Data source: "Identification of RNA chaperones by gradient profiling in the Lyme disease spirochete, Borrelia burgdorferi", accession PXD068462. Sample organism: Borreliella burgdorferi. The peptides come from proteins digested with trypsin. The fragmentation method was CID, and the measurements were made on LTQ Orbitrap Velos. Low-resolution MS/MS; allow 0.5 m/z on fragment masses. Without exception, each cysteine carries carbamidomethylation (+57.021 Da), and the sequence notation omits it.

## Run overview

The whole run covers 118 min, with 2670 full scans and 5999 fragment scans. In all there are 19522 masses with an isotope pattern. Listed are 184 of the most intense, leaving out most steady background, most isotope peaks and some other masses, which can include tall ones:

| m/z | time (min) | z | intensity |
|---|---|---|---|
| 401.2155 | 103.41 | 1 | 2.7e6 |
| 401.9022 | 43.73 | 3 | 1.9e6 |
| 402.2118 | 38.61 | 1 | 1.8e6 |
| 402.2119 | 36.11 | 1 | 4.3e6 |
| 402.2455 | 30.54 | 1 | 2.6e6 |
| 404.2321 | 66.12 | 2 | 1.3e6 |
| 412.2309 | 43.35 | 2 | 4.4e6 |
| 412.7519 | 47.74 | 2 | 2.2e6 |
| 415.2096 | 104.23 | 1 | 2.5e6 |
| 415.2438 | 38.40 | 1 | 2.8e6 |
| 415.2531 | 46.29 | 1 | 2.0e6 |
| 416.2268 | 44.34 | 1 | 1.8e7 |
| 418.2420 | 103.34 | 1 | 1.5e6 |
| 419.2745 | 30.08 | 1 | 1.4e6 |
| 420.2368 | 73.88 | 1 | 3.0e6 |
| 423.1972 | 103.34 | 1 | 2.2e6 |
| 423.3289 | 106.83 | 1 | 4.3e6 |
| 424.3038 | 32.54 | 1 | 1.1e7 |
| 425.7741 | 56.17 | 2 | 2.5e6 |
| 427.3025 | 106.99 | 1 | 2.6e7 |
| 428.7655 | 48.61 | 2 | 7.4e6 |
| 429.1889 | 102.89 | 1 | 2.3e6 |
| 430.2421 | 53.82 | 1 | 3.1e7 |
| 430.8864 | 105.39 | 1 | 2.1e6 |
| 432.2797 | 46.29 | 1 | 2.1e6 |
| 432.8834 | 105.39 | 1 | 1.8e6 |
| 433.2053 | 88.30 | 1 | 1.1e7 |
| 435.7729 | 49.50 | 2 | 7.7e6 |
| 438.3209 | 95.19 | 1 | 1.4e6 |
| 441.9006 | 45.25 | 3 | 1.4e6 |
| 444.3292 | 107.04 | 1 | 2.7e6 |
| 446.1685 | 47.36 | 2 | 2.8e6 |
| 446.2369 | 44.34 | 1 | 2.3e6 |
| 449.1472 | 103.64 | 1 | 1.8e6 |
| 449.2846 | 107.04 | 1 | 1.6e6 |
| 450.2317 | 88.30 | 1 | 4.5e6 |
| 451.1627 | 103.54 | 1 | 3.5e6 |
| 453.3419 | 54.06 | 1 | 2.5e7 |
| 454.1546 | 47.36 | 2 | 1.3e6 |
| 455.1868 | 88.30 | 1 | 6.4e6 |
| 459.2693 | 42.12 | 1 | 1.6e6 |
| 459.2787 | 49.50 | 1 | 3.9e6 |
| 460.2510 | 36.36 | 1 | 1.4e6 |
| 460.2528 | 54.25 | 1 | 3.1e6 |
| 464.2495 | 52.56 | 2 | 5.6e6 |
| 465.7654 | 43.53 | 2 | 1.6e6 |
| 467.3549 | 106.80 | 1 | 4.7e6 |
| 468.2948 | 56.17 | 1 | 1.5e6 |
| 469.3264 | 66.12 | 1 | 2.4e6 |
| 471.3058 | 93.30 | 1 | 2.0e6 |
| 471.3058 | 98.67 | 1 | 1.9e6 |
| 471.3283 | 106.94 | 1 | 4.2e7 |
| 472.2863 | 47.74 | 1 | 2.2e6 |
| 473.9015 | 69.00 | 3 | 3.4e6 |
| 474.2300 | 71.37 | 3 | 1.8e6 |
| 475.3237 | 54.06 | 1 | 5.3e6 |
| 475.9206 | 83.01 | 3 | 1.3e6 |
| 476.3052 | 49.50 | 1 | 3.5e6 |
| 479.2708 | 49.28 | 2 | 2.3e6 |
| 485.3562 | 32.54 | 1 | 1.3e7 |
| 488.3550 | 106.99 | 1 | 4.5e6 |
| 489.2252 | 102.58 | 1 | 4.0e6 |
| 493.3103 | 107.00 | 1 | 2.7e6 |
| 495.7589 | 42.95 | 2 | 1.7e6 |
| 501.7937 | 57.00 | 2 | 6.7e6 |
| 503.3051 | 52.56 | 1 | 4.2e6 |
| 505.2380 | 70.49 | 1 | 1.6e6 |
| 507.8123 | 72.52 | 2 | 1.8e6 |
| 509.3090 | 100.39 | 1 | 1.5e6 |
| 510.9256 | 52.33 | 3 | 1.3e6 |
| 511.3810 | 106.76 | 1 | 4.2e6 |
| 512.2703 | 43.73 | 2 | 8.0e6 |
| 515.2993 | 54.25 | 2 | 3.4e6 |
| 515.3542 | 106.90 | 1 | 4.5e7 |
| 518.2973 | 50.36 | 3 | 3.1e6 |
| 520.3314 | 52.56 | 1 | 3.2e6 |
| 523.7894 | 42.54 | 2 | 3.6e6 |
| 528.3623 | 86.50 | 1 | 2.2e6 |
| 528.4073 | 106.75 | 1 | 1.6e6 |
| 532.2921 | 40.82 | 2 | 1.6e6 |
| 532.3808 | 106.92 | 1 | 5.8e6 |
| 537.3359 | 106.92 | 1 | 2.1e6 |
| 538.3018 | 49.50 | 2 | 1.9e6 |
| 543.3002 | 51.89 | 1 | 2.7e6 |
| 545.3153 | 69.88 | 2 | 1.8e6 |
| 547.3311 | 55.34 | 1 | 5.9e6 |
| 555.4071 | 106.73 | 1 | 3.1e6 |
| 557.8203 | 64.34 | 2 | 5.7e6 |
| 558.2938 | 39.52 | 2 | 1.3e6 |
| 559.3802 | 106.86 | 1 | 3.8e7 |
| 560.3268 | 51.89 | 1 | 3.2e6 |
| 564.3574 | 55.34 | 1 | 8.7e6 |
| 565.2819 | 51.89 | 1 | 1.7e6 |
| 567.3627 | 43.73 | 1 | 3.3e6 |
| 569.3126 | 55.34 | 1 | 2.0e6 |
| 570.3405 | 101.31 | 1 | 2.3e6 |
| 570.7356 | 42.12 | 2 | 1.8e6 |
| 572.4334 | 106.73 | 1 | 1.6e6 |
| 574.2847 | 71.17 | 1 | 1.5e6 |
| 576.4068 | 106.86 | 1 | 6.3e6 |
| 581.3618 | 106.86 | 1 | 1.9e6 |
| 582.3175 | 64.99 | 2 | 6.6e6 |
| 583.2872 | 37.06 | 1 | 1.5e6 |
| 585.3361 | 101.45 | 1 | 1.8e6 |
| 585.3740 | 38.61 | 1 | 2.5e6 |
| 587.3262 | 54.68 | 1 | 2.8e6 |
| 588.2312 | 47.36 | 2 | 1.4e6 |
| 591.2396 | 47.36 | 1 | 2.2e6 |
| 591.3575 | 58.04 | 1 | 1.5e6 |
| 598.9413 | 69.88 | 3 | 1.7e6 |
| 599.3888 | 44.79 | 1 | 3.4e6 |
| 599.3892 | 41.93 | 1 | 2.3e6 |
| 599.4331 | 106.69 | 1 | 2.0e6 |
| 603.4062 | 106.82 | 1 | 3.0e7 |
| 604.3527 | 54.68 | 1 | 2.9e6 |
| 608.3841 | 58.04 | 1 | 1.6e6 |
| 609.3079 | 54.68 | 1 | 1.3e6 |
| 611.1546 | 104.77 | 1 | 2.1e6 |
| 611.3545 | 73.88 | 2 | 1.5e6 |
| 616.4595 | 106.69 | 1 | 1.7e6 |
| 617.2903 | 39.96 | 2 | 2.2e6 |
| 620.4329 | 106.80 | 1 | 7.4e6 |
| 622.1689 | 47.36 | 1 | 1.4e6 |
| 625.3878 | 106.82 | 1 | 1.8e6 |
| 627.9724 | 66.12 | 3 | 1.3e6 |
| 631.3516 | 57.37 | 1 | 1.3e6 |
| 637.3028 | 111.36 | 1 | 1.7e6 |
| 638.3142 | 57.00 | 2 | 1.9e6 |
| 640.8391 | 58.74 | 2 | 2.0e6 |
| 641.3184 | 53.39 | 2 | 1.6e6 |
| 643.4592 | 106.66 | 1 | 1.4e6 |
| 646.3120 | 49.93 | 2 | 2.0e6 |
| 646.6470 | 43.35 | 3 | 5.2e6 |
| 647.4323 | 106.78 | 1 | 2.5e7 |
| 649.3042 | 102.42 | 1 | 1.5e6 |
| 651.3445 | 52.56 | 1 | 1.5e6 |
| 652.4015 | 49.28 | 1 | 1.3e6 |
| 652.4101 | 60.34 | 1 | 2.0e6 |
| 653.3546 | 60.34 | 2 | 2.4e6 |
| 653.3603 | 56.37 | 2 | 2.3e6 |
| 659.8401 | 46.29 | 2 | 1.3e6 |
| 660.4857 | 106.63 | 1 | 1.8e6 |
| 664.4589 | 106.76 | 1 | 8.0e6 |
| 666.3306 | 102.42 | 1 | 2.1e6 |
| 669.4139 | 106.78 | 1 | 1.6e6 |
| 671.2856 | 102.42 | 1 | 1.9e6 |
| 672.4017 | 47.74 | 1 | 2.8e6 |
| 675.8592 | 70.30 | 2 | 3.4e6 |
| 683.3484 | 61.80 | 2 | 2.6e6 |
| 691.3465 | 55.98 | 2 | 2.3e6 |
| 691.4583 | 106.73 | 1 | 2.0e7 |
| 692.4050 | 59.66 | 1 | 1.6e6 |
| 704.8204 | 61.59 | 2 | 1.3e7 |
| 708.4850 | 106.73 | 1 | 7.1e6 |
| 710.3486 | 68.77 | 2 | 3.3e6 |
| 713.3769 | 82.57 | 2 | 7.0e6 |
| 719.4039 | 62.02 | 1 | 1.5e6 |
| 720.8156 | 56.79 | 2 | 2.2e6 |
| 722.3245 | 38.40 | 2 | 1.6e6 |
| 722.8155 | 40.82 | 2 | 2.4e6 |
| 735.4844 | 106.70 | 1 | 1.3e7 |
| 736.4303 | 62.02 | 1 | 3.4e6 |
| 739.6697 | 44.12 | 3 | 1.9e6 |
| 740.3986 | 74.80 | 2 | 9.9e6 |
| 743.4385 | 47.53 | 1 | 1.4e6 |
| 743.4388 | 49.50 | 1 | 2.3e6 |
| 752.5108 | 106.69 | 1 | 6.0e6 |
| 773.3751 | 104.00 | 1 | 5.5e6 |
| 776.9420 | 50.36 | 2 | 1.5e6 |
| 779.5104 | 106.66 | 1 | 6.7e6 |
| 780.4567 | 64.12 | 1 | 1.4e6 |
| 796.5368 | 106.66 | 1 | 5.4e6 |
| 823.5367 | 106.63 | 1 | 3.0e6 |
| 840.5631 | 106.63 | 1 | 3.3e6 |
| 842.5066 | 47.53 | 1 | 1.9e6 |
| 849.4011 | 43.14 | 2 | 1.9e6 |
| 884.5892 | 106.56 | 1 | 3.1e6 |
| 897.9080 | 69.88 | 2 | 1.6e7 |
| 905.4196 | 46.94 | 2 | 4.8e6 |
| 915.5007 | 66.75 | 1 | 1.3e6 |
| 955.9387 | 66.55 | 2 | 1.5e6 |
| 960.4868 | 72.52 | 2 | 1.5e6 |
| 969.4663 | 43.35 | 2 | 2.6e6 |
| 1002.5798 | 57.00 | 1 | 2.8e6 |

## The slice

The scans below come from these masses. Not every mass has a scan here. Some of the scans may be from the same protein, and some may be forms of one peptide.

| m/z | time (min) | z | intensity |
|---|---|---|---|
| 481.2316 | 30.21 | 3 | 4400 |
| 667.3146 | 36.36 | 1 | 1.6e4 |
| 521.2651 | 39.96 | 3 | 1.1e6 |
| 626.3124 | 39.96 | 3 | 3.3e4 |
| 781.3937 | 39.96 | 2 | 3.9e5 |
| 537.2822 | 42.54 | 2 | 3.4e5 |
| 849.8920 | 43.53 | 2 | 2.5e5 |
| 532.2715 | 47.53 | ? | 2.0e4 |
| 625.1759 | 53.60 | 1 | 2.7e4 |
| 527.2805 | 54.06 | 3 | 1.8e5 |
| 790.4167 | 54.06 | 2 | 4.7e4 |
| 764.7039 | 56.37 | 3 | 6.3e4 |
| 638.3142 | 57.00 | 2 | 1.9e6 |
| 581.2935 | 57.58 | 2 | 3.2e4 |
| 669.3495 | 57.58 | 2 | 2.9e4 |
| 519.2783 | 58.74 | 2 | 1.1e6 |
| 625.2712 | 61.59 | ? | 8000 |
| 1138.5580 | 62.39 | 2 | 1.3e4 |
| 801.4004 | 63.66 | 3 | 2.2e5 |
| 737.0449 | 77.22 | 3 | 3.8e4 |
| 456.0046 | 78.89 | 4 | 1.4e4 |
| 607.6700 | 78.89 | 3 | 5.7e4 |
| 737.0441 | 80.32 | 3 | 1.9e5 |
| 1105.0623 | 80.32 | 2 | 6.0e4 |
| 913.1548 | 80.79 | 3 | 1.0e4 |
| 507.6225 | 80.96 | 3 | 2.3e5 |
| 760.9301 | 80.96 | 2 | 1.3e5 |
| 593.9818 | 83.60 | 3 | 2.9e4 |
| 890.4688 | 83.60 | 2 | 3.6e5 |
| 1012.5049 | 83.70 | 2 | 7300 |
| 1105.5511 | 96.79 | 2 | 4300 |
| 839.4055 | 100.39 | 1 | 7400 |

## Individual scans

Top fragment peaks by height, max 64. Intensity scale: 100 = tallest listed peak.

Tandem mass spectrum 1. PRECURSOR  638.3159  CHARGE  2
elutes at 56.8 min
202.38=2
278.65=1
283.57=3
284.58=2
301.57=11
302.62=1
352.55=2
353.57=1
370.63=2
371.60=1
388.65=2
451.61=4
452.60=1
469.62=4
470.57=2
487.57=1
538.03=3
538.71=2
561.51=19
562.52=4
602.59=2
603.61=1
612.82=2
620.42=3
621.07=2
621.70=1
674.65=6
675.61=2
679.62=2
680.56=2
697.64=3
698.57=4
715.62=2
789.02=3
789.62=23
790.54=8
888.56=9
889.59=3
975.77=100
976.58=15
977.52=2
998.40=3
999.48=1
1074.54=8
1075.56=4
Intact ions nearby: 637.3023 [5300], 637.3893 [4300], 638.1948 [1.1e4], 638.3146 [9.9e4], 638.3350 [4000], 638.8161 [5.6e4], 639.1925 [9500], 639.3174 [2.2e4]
Fragment annotation: 301.57 b3 | 469.62 b5-H2O | 538.03 y10++ | 561.51 y5 | 562.52 y5 isotope | 602.59 b6 | 603.61 b6 isotope | 674.65 y6 | 675.61 y6 isotope | 697.64 b7-H2O | 698.57 b7-NH3 | 715.62 b7 | 789.62 y7 | 790.54 y7 isotope | 888.56 y8 | 889.59 y8 isotope | 975.77 y9 | 976.58 y9 isotope
Plausible peptides:
#1 NSVSVDLPGEMK 0.99

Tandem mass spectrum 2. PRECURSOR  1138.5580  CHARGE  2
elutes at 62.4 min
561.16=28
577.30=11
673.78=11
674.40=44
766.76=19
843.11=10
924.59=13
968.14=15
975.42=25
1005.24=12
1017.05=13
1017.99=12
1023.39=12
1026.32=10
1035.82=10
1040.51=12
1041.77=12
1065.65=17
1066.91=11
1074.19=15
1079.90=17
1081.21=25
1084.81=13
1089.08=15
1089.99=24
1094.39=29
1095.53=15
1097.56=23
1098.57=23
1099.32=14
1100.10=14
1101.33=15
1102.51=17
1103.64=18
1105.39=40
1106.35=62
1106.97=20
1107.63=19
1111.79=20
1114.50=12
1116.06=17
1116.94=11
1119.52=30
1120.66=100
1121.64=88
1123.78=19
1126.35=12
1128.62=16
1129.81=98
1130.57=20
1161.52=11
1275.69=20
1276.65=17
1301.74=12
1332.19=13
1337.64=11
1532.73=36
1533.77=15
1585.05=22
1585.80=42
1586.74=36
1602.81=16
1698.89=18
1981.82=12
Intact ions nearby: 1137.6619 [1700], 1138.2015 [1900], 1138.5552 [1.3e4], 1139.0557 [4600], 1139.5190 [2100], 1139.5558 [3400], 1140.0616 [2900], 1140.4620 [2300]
Compared with scan 1, the neutral mass is about 1000.48 Da heavier. Recurring here: that scan's y5, y6 and y9. Shifted by that mass: scan 1's b3 to 1301.74 (b12 here), b6 to 1602.81 (b15 here).
Fragment annotation: 561.16 y5 | 674.40 y6 | 924.59 y17++ | 968.14 y18++ | 975.42 y9 | 1065.65 b20++ or y20-H2O++ | 1097.56 b10-H2O | 1129.81 parent-H2O++ | 1161.52 y11 | 1275.69 y12 | 1276.65 y12 isotope | 1301.74 b12 | 1532.73 y14 | 1533.77 y14 isotope | 1585.80 b15-NH3 | 1586.74 b15-NH3 isotope | 1602.81 b15 | 1698.89 b16-NH3 | 1981.82 b19-NH3
Plausible peptides:
#1 QNVSSLDEKNSVSVDLPGEMK 0.90

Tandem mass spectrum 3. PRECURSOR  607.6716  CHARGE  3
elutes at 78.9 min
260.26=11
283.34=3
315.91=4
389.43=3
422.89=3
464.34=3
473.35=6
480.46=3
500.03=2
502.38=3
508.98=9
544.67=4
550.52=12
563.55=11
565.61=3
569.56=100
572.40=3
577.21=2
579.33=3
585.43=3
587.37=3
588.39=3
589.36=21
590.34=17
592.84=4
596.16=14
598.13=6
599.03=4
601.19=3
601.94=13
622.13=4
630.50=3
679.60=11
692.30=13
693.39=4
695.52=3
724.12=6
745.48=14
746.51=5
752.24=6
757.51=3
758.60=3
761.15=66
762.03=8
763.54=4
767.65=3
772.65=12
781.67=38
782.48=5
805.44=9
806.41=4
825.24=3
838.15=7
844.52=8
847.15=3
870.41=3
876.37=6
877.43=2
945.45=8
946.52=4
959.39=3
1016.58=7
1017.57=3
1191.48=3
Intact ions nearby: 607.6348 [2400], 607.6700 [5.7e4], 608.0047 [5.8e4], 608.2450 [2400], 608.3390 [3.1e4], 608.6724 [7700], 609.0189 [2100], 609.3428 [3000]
Fragment annotation: 260.26 y2 | 473.35 y8++ | 502.38 y4 | 508.98 y9++ | 550.52 y14+++ | 569.56 y15+++ | 579.33 b5 | 596.16 b11++ | 601.94 parent-H2O+++ | 630.50 y5 | 679.60 y12++ | 692.30 b6 | 693.39 b6 isotope | 745.48 y6 | 746.51 y6 isotope | 761.15 y13++ | 772.65 b14-H2O++ | 781.67 b14++ | 805.44 b7 | 806.41 b7 isotope | 844.52 y7 | 876.37 b8 | 877.43 b8 isotope | 1016.58 y9 | 1017.57 y9 isotope
Plausible peptides:
#1 DGKYDLIATVDKLELK 0.99

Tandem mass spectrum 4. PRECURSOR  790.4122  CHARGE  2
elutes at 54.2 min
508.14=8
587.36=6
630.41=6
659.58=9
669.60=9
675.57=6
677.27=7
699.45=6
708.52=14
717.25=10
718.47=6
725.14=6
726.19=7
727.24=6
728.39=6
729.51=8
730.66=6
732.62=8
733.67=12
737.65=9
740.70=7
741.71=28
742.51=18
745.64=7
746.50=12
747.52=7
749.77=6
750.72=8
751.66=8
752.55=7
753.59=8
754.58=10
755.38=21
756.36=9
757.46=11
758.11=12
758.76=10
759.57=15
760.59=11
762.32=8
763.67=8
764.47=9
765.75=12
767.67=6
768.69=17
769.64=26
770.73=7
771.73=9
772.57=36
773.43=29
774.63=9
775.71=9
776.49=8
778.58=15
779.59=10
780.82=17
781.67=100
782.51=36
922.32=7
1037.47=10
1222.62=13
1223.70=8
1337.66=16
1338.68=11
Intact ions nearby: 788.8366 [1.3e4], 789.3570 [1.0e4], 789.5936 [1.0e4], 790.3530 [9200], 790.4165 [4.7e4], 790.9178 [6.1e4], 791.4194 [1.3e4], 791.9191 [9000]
Fragment annotation: 669.60 y12++ | 733.67 y13++ | 759.57 y7 | 781.67 parent-H2O++ | 1037.47 y9 | 1222.62 y11 | 1223.70 y11 isotope | 1337.66 y12 | 1338.68 y12 isotope
Plausible peptides:
#1 NKDGKYDLIATVDK 0.90

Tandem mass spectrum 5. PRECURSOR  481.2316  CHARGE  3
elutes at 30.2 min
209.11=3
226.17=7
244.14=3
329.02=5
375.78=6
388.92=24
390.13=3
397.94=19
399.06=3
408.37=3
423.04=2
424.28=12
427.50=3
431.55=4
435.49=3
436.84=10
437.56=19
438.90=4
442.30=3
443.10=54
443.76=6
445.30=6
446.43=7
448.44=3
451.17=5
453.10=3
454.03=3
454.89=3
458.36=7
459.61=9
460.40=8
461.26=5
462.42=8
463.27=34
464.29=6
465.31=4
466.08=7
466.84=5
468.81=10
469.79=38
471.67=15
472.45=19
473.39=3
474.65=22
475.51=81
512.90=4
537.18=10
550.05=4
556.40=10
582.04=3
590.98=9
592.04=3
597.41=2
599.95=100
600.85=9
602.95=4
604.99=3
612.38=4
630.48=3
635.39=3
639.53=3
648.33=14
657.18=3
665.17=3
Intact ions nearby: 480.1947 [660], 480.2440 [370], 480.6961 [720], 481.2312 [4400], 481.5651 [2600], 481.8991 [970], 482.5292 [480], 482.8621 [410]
Fragment annotation: 244.14 b2 | 397.94 y6++ | 443.10 y11+++ | 462.42 y7++ | 475.51 parent-H2O+++ | 537.18 y4 | 556.40 y9++ | 590.98 y10-H2O++ | 599.95 y10++ | 648.33 b6 or b11++
Plausible peptides:
#1 DKSSTEEKFNEK 0.99

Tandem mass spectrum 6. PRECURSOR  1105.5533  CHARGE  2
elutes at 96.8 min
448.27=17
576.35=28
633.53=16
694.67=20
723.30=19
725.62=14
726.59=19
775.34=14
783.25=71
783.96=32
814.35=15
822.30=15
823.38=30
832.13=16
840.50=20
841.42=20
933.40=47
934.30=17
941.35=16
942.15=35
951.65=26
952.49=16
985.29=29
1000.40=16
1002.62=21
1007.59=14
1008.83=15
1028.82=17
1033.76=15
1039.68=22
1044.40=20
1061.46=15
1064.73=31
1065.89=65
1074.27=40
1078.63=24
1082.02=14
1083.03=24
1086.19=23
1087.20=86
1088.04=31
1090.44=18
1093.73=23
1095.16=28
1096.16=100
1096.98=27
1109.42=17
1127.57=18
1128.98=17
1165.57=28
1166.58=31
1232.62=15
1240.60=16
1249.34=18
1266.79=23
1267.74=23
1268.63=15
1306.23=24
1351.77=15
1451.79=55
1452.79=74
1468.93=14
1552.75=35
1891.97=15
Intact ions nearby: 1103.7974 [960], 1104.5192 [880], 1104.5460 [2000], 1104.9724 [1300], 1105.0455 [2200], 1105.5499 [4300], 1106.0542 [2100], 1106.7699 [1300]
Fragment annotation: 448.27 y4 | 576.35 y5 | 723.30 y6 | 726.59 y13++ | 783.25 y14++ | 822.30 y7 | 840.50 y15++ | 951.65 y8 | 952.49 y8 isotope | 1044.40 b10 | 1064.73 y9 | 1096.16 parent-H2O++ | 1127.57 b11-H2O | 1165.57 y10 | 1240.60 b12-H2O | 1266.79 y11 | 1451.79 y13 | 1468.93 b14-H2O
Plausible peptides:
#1 LTISDDLGQTTLEVFKEDGK via the M+1 peak 0.80

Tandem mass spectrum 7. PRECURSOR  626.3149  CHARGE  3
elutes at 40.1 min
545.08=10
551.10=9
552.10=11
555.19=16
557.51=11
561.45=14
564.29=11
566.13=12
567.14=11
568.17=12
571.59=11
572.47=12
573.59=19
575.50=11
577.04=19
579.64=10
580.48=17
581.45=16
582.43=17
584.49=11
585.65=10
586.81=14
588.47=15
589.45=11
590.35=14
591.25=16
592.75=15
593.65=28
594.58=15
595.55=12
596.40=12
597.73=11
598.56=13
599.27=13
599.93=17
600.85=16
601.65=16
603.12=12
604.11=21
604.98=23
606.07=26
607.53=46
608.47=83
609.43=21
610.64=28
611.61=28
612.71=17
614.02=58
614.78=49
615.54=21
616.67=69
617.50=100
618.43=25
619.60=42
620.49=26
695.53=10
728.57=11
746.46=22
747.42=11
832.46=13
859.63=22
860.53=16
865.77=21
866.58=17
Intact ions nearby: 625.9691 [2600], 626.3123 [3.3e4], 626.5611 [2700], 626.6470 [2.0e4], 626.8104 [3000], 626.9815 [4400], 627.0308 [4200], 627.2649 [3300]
Fragment annotation: 552.10 y11++ | 607.53 y18+++ | 617.50 y6 | 618.43 y6 isotope | 746.46 y7 | 747.42 y7 isotope | 859.63 y8
Plausible peptides:
#1 GTSDKNN(+0.98)GSGVLEGVKADK 0.30
#2 GTSDKN(+0.98)NGSGVLEGVKADK 0.05

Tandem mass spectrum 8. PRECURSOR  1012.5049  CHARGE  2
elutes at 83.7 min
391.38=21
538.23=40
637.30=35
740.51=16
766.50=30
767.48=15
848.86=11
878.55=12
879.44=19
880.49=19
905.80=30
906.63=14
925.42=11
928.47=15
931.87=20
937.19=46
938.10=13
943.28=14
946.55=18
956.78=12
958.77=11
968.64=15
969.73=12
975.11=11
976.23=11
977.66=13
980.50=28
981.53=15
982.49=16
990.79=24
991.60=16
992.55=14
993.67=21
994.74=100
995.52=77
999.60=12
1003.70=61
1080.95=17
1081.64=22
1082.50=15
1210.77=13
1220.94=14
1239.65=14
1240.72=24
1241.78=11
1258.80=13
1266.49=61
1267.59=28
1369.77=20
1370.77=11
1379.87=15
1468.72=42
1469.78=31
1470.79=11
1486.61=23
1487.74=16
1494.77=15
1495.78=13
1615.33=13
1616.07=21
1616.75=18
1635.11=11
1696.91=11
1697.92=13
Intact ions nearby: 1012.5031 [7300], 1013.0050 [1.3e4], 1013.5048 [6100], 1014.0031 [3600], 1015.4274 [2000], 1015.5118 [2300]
Fragment annotation: 391.38 y3 | 538.23 y4 | 637.30 y5 | 740.51 b7-H2O | 766.50 y6 | 767.48 y6 isotope | 848.86 y15++ | 879.44 y7 | 905.80 y16++ | 925.42 b9-H2O | 943.28 b9 | 980.50 y8 | 981.53 y8 isotope | 1003.70 parent-H2O++ | 1081.64 y9 | 1082.50 y9 isotope | 1240.72 b12-H2O | 1241.78 b12-H2O isotope | 1258.80 b12 | 1266.49 y11 | 1267.59 y11 isotope | 1369.77 b13-H2O | 1370.77 b13-H2O isotope | 1379.87 y12 | 1468.72 b14-H2O | 1469.78 b14-H2O isotope | 1486.61 b14 | 1487.74 b14 isotope | 1494.77 y13 | 1495.78 y13 isotope | 1616.75 b15-NH3 | 1696.91 y15 | 1697.92 y15 isotope
Plausible peptides:
#1 LTISDDLGQTTLEVFKED 0.99

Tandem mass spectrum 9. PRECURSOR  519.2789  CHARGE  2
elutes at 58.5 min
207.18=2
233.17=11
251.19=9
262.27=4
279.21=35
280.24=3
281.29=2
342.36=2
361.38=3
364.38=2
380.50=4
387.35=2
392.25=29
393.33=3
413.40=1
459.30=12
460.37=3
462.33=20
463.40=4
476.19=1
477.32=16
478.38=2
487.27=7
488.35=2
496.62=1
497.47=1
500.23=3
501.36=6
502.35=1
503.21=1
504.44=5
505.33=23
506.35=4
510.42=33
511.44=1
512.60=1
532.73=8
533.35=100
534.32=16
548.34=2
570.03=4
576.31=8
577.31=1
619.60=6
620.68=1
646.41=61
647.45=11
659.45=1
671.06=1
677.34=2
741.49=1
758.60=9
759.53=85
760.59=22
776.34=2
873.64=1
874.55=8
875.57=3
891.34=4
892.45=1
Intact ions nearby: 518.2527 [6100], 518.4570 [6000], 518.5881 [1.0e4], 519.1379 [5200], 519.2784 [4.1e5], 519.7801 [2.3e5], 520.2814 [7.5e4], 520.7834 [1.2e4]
Fragment annotation: 251.19 a2 | 262.27 y2 | 279.21 b2 | 361.38 y3 | 364.38 a3 | 392.25 b3 | 393.33 b3 isotope | 462.33 y4 | 463.40 y4 isotope | 477.32 a4 | 487.27 b4-H2O | 488.35 b4-H2O isotope | 505.33 b4 | 506.35 b4 isotope | 510.42 parent-H2O++ | 533.35 y5 | 534.32 y5 isotope | 576.31 b5 | 577.31 b5 isotope | 646.41 y6 | 647.45 y6 isotope | 677.34 b6 | 758.60 b7-H2O | 759.53 y7 | 760.59 y7 isotope | 776.34 b7 | 874.55 y8 | 875.57 y8 isotope
Plausible peptides:
#1 YDLIATVDK 0.99

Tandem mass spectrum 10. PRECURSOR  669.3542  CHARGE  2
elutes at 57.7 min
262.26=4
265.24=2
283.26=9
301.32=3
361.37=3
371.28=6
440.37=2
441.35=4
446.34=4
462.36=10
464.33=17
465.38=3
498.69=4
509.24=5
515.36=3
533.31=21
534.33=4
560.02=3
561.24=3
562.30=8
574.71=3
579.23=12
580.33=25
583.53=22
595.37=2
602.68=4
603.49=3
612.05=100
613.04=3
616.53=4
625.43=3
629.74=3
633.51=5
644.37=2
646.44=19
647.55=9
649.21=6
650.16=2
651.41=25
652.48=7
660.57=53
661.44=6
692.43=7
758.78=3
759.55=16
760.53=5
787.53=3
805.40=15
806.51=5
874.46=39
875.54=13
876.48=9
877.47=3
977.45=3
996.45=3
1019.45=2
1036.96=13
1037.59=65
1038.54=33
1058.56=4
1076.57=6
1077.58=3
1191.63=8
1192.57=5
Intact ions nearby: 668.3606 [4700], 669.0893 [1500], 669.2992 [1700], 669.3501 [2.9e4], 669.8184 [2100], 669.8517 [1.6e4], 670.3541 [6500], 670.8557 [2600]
Compared with scan 9, this peptide measures about 300.15 Da heavier. Recurring here: that scan's y2, y3, y4, y5, y6, y7 and y8. Moved by the same mass: scan 9's b2 to 579.23 (b5 here), b3 to 692.43 (b6 here), b4 to 805.40 (b7 here), b6 to 977.45 (b9 here), b7 to 1076.57 (b10 here).
Fragment annotation: 262.26 y2 | 283.26 b3-H2O | 301.32 b3 | 361.37 y3 | 446.34 b4-H2O | 462.36 y4 | 464.33 b4 | 465.38 b4 isotope | 515.36 y5-H2O | 533.31 y5 | 534.33 y5 isotope | 561.24 b5-H2O | 562.30 b5-NH3 | 579.23 b5 | 583.53 y10++ | 612.05 y11++ | 646.44 y6 | 647.55 y6 isotope | 660.57 parent-H2O++ | 692.43 b6 | 759.55 y7 | 760.53 y7 isotope | 805.40 b7 | 806.51 b7 isotope | 874.46 y8 | 875.54 y8 isotope | 977.45 b9 | 1037.59 y9 | 1038.54 y9 isotope | 1058.56 b10-H2O | 1076.57 b10 | 1077.58 b10 isotope | 1191.63 b11 | 1192.57 b11 isotope
Plausible peptides:
#1 DGKYDLIATVDK 0.90

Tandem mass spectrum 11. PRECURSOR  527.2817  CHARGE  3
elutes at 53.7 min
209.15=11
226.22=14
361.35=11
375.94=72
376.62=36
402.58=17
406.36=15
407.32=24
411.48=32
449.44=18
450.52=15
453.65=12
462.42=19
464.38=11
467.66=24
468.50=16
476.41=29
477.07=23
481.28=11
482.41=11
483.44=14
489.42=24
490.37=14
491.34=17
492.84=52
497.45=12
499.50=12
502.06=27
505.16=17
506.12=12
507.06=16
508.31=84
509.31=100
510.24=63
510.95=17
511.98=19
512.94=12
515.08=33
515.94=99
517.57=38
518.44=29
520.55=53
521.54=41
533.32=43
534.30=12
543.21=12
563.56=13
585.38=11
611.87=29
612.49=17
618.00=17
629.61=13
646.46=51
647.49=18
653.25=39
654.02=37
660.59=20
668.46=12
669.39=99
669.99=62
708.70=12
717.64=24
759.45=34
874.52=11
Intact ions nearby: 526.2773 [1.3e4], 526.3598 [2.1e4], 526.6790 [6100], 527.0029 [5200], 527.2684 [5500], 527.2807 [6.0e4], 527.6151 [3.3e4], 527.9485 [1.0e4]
Compared with scan 10, this peptide measures about 242.13 Da heavier. Shared peaks include that scan's y3, y4, y5, y6, y7, y8 and y11++. Shifted by that mass: scan 10's b3 to 543.21 (b5 here).
Fragment annotation: 361.35 y3 | 411.48 b7++ | 462.42 y4 | 467.66 b8++ | 533.32 y5 | 534.30 y5 isotope | 543.21 b5 | 611.87 y11++ | 646.46 y6 | 647.49 y6 isotope | 669.39 y12++ | 717.64 b13++ | 759.45 y7 | 874.52 y8
Plausible peptides:
#1 NKDGKYDLIATVDK 0.99

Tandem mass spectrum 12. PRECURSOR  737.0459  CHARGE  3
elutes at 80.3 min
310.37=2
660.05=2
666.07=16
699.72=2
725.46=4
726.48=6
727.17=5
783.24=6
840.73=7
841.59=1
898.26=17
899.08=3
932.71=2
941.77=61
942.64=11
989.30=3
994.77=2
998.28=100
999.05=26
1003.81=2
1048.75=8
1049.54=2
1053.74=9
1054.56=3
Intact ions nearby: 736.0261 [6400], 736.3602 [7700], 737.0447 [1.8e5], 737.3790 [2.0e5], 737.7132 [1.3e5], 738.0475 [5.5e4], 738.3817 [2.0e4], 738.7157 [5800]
Fragment annotation: 666.07 y18+++ | 726.48 y13++ | 783.24 y14++ | 840.73 y15++ | 898.26 y16++ | 941.77 y17++ | 998.28 y18++ | 1003.81 b18++ | 1048.75 y19++
Plausible peptides:
#1 LTISDDLGQTTLEVFKEDGK 0.90

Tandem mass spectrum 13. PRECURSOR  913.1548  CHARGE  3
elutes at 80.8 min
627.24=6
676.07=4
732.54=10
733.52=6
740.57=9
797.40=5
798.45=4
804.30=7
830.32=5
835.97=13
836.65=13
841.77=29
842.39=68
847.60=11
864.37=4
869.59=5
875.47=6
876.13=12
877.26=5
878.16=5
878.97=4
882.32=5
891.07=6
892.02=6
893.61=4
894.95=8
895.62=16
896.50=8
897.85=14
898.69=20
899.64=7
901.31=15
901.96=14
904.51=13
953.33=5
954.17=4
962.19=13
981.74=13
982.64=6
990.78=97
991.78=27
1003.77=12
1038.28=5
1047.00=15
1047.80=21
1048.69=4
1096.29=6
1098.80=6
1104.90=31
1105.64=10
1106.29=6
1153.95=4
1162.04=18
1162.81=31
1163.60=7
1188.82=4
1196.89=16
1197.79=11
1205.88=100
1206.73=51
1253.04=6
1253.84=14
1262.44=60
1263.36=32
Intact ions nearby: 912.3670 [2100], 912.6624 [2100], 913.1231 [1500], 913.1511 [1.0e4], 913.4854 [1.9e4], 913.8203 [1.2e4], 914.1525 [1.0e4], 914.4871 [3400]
Compared with scan 12, this peptide measures about 528.33 Da heavier. Shared peaks include that scan's b18++. Moved by the same mass, divided by the ion's charge: scan 12's y13++ to 990.78 (y18++ here), y14++ to 1047.00 (y19++ here), y16++ to 1162.04 (y21++ here), y17++ to 1205.88 (y22++ here), y18++ to 1262.44 (y23++ here).
Fragment annotation: 676.07 y12++ | 732.54 y7 | 733.52 y7 isotope | 740.57 y13++ | 847.60 y8 or y15++ | 897.85 y16++ | 962.19 y17++ | 981.74 y18-H2O++ | 990.78 y18++ | 1003.77 b18++ | 1047.00 y19++ | 1104.90 y20++ or y10 | 1162.04 y21++ | 1205.88 y22++ | 1262.44 y23++
Plausible peptides:
#1 LTISDDLGQTTLEVFKEDGKTLVSK 0.99

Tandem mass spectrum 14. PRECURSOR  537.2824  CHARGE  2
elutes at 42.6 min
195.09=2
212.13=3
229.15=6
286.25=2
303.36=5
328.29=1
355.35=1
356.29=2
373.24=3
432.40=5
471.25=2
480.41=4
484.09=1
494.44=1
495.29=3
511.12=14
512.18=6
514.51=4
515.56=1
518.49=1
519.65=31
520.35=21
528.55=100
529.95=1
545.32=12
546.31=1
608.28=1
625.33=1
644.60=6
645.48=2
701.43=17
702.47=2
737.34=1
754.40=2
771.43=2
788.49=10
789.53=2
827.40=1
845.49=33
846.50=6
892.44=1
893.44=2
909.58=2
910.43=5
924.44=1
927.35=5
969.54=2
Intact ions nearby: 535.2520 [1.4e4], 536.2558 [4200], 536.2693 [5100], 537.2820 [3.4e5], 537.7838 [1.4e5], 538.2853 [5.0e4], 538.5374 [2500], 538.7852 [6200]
Fragment annotation: 212.13 b2-NH3 | 303.36 y3 | 373.24 b4 | 432.40 y4 | 480.41 y10++ | 511.12 b6-H2O | 528.55 parent-H2O++ | 545.32 y5 | 546.31 y5 isotope | 644.60 y6 | 645.48 y6 isotope | 701.43 y7 | 702.47 y7 isotope | 754.40 b8-NH3 | 788.49 y8 | 789.53 y8 isotope | 845.49 y9 | 846.50 y9 isotope | 910.43 b10-NH3 | 927.35 b10
Plausible peptides:
#1 NNGSGVLEGVK 0.99

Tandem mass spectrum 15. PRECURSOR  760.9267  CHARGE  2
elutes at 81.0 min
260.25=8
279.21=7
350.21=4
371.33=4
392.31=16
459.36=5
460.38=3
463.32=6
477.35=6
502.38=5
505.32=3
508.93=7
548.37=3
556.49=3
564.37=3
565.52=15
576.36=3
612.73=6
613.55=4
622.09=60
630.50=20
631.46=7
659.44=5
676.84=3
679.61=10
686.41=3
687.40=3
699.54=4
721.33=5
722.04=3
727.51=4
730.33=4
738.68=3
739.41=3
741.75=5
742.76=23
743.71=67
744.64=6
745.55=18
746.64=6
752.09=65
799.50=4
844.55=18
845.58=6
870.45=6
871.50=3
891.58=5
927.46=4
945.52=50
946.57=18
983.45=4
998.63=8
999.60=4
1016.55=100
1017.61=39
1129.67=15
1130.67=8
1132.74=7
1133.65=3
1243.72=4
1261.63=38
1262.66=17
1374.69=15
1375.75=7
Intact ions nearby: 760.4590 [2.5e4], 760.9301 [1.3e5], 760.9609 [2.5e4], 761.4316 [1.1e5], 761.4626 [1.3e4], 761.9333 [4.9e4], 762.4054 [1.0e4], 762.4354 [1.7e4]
Relative to scan 3, this peptide measures about 300.15 Da lighter. Recurring here: that scan's y2, y4, y5, y6, y7, y9, y9++ and y12++. Moved by the same mass: scan 3's b5 to 279.21 (b2 here), b6 to 392.31 (b3 here), b7 to 505.32 (b4 here), b8 to 576.36 (b5 here).
Fragment annotation: 260.25 y2 | 279.21 b2 | 371.33 y3-H2O | 392.31 b3 | 477.35 a4 | 502.38 y4 | 505.32 b4 | 508.93 y9++ | 548.37 a5 | 565.52 y10++ | 576.36 b5 | 622.09 y11++ | 630.50 y5 | 631.46 y5 isotope | 659.44 b6-H2O | 679.61 y12++ | 727.51 y6-H2O | 745.55 y6 | 746.64 y6 isotope | 752.09 parent-H2O++ | 844.55 y7 | 845.58 y7 isotope | 891.58 b8 | 927.46 y8-H2O | 945.52 y8 | 946.57 y8 isotope | 998.63 y9-H2O | 1016.55 y9 | 1017.61 y9 isotope | 1129.67 y10 | 1130.67 y10 isotope | 1132.74 b10 | 1133.65 b10 isotope | 1243.72 b11-H2O | 1261.63 b11 | 1262.66 b11 isotope | 1374.69 b12 | 1375.75 b12 isotope
Plausible peptides:
#1 YDLIATVDKLELK 0.90

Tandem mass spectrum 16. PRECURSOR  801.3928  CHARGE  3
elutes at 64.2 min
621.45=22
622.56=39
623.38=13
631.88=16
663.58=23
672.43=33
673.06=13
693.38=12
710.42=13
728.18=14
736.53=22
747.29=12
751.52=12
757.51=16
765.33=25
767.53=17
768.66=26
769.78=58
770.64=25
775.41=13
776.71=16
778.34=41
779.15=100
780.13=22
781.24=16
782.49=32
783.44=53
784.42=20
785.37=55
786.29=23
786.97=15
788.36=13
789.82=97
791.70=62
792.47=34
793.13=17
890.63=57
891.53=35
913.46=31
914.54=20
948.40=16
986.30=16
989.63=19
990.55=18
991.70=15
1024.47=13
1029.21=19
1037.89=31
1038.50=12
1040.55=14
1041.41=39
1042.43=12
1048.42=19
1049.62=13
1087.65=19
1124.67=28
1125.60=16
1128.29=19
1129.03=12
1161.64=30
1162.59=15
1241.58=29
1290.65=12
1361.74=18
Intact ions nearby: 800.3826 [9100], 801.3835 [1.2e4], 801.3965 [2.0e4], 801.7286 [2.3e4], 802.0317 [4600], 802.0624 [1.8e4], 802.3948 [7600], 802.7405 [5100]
Fragment annotation: 621.45 y11++ | 631.88 b11++ | 672.43 b12-H2O++ | 736.53 b13-H2O++ | 785.37 y7 | 786.29 y7 isotope | 913.46 y8 | 914.54 y8 isotope | 1024.47 y9-NH3 | 1037.89 y18++ | 1040.55 b18-H2O++ | 1041.41 y9 | 1042.43 y9 isotope | 1087.65 y19++ | 1129.03 b20++ | 1161.64 b10 | 1162.59 b10 isotope | 1241.58 y11 | 1361.74 b12
Plausible peptides:
#1 DLVFTKENTITVQQYN(+0.98)SN(+0.98)GTK 0.55
#2 DLVFTKENTITVQQ(+0.98)YNSN(+0.98)GTK 0.35
#3 DLVFTKENTITVQ(+0.98)QYNSN(+0.98)GTK 0.05

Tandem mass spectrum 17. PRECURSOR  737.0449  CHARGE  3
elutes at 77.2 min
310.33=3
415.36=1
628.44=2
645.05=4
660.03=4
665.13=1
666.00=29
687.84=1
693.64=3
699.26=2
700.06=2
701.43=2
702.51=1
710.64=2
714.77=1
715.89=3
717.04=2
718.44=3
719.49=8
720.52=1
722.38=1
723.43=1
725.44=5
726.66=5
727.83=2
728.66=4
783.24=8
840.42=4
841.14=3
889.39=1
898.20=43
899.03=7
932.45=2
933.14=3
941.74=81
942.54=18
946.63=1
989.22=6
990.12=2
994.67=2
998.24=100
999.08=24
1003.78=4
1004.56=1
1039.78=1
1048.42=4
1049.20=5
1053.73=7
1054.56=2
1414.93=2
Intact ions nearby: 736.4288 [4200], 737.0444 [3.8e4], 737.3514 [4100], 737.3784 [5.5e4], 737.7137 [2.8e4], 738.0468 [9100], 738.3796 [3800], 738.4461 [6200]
Same precursor as scan 12, but 3 min earlier. The peaks in common include that scan's b18++, y14++, y15++, y16++, y17++, y18++, y18+++ and y19++.
Fragment annotation: 310.33 b3-H2O | 666.00 y18+++ | 783.24 y14++ | 840.42 y15++ | 898.20 y16++ | 941.74 y17++ | 989.22 y18-H2O++ | 994.67 b18-H2O++ | 998.24 y18++ | 1003.78 b18++ | 1048.42 y19++
Plausible peptides:
#1 LTISDDLGQTTLEVFKEDGK 0.90

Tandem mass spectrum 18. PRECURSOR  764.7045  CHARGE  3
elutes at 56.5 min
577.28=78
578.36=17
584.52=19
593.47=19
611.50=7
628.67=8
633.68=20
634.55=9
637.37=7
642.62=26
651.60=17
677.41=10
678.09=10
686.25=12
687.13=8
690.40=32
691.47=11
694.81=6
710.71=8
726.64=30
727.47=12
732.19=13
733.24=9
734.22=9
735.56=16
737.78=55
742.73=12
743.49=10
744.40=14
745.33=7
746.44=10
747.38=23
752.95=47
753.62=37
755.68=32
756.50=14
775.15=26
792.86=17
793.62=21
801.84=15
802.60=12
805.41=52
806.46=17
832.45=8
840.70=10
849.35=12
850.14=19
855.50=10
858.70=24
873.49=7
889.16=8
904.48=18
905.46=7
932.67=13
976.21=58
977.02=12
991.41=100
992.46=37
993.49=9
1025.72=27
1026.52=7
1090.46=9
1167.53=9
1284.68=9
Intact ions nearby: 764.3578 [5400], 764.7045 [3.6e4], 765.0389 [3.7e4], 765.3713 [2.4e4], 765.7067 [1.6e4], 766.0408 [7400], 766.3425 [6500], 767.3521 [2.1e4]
Against scan 2, this peptide measures about 15.99 Da heavier. Shifted by that mass, divided by the ion's charge: that scan's y5 to 577.28, y6 to 690.40, y9 to 991.41, y17++ to 932.67, y18++ to 976.21.
Fragment annotation: 577.28 y5 | 578.36 y5 isotope | 637.37 y12-H2O++ | 651.60 b12++ | 690.40 y6 | 691.47 y6 isotope | 694.81 b13++ | 710.71 y13++ | 735.56 b14-H2O++ | 744.40 b7 or b14++ | 775.15 y14++ | 792.86 b15-H2O++ | 801.84 b15++ | 805.41 y7 | 806.46 y7 isotope | 832.45 y15++ | 858.70 b16++ | 873.49 b8 | 889.16 y16++ | 904.48 y8 | 905.46 y8 isotope | 932.67 y17++ | 976.21 y18++ | 991.41 y9 | 992.46 y9 isotope | 1025.72 y19++
Plausible peptides:
#1 QNVSSLDEKNSVSVDLPGEM(+15.99)K 0.95

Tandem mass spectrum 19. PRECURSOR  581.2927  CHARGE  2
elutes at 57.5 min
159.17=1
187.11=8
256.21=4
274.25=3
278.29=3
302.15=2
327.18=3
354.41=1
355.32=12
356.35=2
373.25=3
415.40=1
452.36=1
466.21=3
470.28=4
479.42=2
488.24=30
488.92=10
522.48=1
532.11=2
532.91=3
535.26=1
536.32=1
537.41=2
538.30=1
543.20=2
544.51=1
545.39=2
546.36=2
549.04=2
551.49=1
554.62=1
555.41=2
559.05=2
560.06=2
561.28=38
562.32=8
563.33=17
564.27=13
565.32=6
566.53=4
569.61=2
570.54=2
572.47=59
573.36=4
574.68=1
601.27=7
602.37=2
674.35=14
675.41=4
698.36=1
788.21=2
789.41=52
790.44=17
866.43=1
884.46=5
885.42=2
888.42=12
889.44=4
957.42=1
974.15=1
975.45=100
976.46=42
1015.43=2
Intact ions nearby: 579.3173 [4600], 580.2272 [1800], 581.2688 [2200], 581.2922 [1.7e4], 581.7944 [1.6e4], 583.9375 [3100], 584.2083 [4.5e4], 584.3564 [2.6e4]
Against scan 1, the neutral mass is about 114.05 Da lighter. The peaks in common include that scan's y5, y6, y7, y8 and y9. Shifted by that mass: scan 1's b3 to 187.11 (b2 here), b6 to 488.24 (b5 here), b7 to 601.27 (b6 here).
Fragment annotation: 187.11 b2 | 256.21 b3-H2O | 274.25 b3 | 278.29 y2 | 355.32 b4-H2O | 356.35 b4-H2O isotope | 373.25 b4 | 470.28 b5-H2O | 488.24 b5 | 561.28 y5 | 562.32 y5 isotope | 572.47 parent-H2O++ | 601.27 b6 | 602.37 b6 isotope | 674.35 y6 | 675.41 y6 isotope | 698.36 b7 | 789.41 y7 | 790.44 y7 isotope | 884.46 b9 | 885.42 b9 isotope | 888.42 y8 | 889.44 y8 isotope | 975.45 y9 | 976.46 y9 isotope | 1015.43 b10
Plausible peptides:
#1 SVSVDLPGEMK 0.99

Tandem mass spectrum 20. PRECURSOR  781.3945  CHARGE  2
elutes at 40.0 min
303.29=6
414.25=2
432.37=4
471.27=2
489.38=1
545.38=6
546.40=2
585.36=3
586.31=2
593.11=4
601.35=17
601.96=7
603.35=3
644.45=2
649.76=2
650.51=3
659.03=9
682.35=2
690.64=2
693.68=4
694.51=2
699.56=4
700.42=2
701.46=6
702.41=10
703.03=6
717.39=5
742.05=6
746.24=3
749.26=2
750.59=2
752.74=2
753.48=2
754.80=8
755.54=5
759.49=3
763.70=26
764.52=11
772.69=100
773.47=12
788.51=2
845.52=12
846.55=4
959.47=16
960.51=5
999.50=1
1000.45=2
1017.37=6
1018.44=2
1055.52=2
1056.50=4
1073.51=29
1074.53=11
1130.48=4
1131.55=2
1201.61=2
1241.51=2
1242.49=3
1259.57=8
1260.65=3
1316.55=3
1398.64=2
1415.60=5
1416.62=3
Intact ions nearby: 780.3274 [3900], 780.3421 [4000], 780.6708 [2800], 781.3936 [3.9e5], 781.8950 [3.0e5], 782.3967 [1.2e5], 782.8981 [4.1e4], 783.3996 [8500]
Compared with scan 14, this peptide measures about 488.22 Da heavier. Shared peaks include that scan's y3, y4, y5, y6, y7, y8 and y9. Moved by the same mass: scan 14's b10 to 1415.60 (b15 here).
Fragment annotation: 303.29 y3 | 432.37 y4 | 471.27 b5-H2O | 545.38 y5 | 546.40 y5 isotope | 585.36 b6-H2O | 601.35 y12++ | 603.35 b6 | 644.45 y6 | 659.03 y13++ or b14++ | 701.46 y7 | 702.41 y14++ | 717.39 b7 | 772.69 parent-H2O++ | 788.51 y8 | 845.52 y9 | 846.55 y9 isotope | 959.47 y10 | 960.51 y10 isotope | 999.50 b11-H2O | 1017.37 b11 | 1018.44 b11 isotope | 1056.50 y11-NH3 | 1073.51 y11 | 1074.53 y11 isotope | 1130.48 b12 | 1131.55 b12 isotope | 1201.61 y12 | 1241.51 b13-H2O | 1242.49 b13-NH3 | 1259.57 b13 | 1260.65 b13 isotope | 1415.60 b15 | 1416.62 b15 isotope
Plausible peptides:
#1 GTSDKNNGSGVLEGVK 0.99

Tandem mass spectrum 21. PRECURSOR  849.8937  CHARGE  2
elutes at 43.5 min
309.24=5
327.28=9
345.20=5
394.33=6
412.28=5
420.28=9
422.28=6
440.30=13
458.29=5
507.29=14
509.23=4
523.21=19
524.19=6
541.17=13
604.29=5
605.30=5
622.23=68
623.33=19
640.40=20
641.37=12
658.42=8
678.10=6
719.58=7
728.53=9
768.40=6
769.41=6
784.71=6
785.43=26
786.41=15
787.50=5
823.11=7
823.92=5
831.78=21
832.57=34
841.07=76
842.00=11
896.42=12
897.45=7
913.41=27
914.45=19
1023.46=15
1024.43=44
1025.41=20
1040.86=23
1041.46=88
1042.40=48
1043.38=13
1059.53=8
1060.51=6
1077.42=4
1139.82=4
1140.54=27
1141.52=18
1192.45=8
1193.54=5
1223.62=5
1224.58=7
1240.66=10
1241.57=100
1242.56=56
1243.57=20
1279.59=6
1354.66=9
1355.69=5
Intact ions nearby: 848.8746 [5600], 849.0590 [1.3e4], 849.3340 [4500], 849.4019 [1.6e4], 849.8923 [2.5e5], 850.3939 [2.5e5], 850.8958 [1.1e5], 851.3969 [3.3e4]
Fragment annotation: 327.28 b3-H2O | 345.20 b3 | 420.28 y4 | 440.30 b4-H2O | 458.29 b4 | 507.29 y5 | 541.17 b5-H2O | 604.29 y6-H2O | 622.23 y6 | 623.33 y6 isotope | 640.40 b6-H2O | 658.42 b6 | 728.53 y13++ | 785.43 y7 or y14++ | 786.41 b7 | 787.50 b7 isotope | 841.07 parent-H2O++ | 896.42 b8-H2O or y8-NH3 | 913.41 y8 | 1023.46 y9-H2O | 1024.43 y9-NH3 | 1025.41 y9-NH3 isotope | 1041.46 y9 | 1042.40 y9 isotope | 1059.53 b9-H2O | 1077.42 b9 | 1140.54 y10 | 1141.52 y10 isotope | 1192.45 b10 | 1193.54 b10 isotope | 1223.62 y11-H2O | 1224.58 y11-NH3 | 1241.57 y11 | 1242.56 y11 isotope | 1279.59 b11 | 1354.66 y12 | 1355.69 y12 isotope
Plausible peptides:
#1 ENTITVQQYN(+0.98)SN(+0.98)GTK 0.99

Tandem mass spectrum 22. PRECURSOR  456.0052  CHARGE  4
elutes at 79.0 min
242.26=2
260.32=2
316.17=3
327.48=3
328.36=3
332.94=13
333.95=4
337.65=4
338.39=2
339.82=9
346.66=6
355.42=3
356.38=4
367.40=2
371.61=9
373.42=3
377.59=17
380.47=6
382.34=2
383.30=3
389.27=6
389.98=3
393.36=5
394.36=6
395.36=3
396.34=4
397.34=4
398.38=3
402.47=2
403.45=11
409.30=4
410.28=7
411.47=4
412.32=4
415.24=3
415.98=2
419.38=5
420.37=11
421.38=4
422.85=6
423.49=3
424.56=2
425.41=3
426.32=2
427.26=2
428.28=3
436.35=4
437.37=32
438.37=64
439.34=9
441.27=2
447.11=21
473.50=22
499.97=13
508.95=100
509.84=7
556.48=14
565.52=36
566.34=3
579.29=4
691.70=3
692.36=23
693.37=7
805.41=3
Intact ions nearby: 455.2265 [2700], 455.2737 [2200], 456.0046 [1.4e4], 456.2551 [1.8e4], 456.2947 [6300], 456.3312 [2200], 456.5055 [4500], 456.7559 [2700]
The same neutral mass as scan 3, at another charge and at about the same time. Shared peaks include that scan's b5, b6, b7, y2, y8++ and y9++.
Fragment annotation: 260.32 y2 | 339.82 y9+++ | 377.59 y10+++ | 389.27 y3 | 403.45 b7++ | 438.37 b8++ | 447.11 b4-NH3 | 473.50 y8++ | 499.97 y9-H2O++ | 508.95 y9++ | 556.48 y10-H2O++ | 565.52 y10++ | 579.29 b5 | 692.36 b6 | 693.37 b6 isotope | 805.41 b7
Plausible peptides:
#1 DGKYDLIATVDKLELK 0.99

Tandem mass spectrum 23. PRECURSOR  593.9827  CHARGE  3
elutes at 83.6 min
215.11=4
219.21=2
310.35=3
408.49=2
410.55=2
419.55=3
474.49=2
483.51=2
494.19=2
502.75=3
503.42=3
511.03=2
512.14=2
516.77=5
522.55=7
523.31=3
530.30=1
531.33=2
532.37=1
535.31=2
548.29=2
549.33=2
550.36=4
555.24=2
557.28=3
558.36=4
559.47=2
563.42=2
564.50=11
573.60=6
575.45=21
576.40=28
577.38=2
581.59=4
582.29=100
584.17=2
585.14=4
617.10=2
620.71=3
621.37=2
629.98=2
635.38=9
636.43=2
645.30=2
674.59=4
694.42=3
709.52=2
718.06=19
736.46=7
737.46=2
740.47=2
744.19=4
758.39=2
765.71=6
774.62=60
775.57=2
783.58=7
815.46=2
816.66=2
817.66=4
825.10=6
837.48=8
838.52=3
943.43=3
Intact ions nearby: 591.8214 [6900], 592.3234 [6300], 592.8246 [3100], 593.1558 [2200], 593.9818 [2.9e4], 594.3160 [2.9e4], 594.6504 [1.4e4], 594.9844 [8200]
Compared with scan 8, the neutral mass is about 244.07 Da lighter. Shared peaks include scan 8's b9. Moved by the same mass, divided by the ion's charge: scan 8's y7 to 635.38 (y5 here), y8 to 736.46 (y6 here), y9 to 837.48 (y7 here), y16++ to 783.58 (y14++ here).
Fragment annotation: 215.11 b2 | 564.50 b11-H2O++ | 629.98 b12++ | 635.38 y5 | 636.43 y5 isotope | 694.42 b13++ | 718.06 y13-H2O++ | 736.46 y6 | 737.46 y6 isotope | 758.39 b7 | 774.62 y14-H2O++ | 783.58 y14++ | 815.46 b8 | 837.48 y7 | 838.52 y7 isotope | 943.43 b9
Plausible peptides:
#1 LTISDDLGQTTLEVFK 0.99

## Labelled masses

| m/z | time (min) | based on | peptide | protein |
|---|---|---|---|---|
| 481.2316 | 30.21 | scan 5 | DKSSTEEKFNEK | ospA |
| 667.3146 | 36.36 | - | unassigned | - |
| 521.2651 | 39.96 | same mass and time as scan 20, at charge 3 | GTSDKNNGSGVLEGVK | ospA |
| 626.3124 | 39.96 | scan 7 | GTSDKNN(+0.98)GSGVLEGVKADK (only a guess) | ospA, if the peptide is right |
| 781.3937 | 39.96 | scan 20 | GTSDKNNGSGVLEGVK | ospA |
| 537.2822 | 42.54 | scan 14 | NNGSGVLEGVK | ospA |
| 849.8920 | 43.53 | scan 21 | ENTITVQQYN(+0.98)SN(+0.98)GTK | a variant or close relative of ospA |
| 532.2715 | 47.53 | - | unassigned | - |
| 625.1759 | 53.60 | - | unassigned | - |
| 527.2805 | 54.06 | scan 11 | NKDGKYDLIATVDK | ospA |
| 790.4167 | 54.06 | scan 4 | NKDGKYDLIATVDK | ospA |
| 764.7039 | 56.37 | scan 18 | QNVSSLDEKNSVSVDLPGEM(+15.99)K | ospA |
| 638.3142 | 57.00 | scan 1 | NSVSVDLPGEMK | ospA |
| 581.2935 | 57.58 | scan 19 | SVSVDLPGEMK | ospA |
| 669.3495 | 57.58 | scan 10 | DGKYDLIATVDK | ospA |
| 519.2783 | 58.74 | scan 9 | YDLIATVDK | ospA |
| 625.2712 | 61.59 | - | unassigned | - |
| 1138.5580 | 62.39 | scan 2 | QNVSSLDEKNSVSVDLPGEMK | ospA |
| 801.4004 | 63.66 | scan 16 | DLVFTKENTITVQQYN(+0.98)SN(+0.98)GTK (site uncertain) | a variant or close relative of ospA |
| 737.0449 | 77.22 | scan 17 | LTISDDLGQTTLEVFKEDGK | ospA |
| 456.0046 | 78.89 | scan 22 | DGKYDLIATVDKLELK | ospA |
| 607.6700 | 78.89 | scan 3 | DGKYDLIATVDKLELK | ospA |
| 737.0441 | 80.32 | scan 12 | LTISDDLGQTTLEVFKEDGK | ospA |
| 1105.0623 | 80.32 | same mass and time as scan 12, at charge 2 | LTISDDLGQTTLEVFKEDGK | ospA |
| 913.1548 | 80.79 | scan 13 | LTISDDLGQTTLEVFKEDGKTLVSK | ospA |
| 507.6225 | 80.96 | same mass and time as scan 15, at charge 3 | YDLIATVDKLELK | ospA |
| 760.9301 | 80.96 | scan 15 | YDLIATVDKLELK | ospA |
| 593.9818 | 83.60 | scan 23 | LTISDDLGQTTLEVFK | ospA |
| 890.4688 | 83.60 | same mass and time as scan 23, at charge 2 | LTISDDLGQTTLEVFK | ospA |
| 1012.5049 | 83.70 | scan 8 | LTISDDLGQTTLEVFKED | ospA |
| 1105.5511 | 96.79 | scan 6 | LTISDDLGQTTLEVFKEDGK via the M+1 peak (uncertain) | ospA, if the peptide is right |
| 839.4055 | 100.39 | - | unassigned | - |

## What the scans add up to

- Scans 1, 2, 3, 4, 5, 8, 9, 10, 11, 12, 13, 14, 15, 16, 17, 18, 19, 20, 21, 22 and 23: 17 peptides of Outer surface protein A (ospA, P0CL66) or of its close relatives. Scans 6 and 7 may belong here too.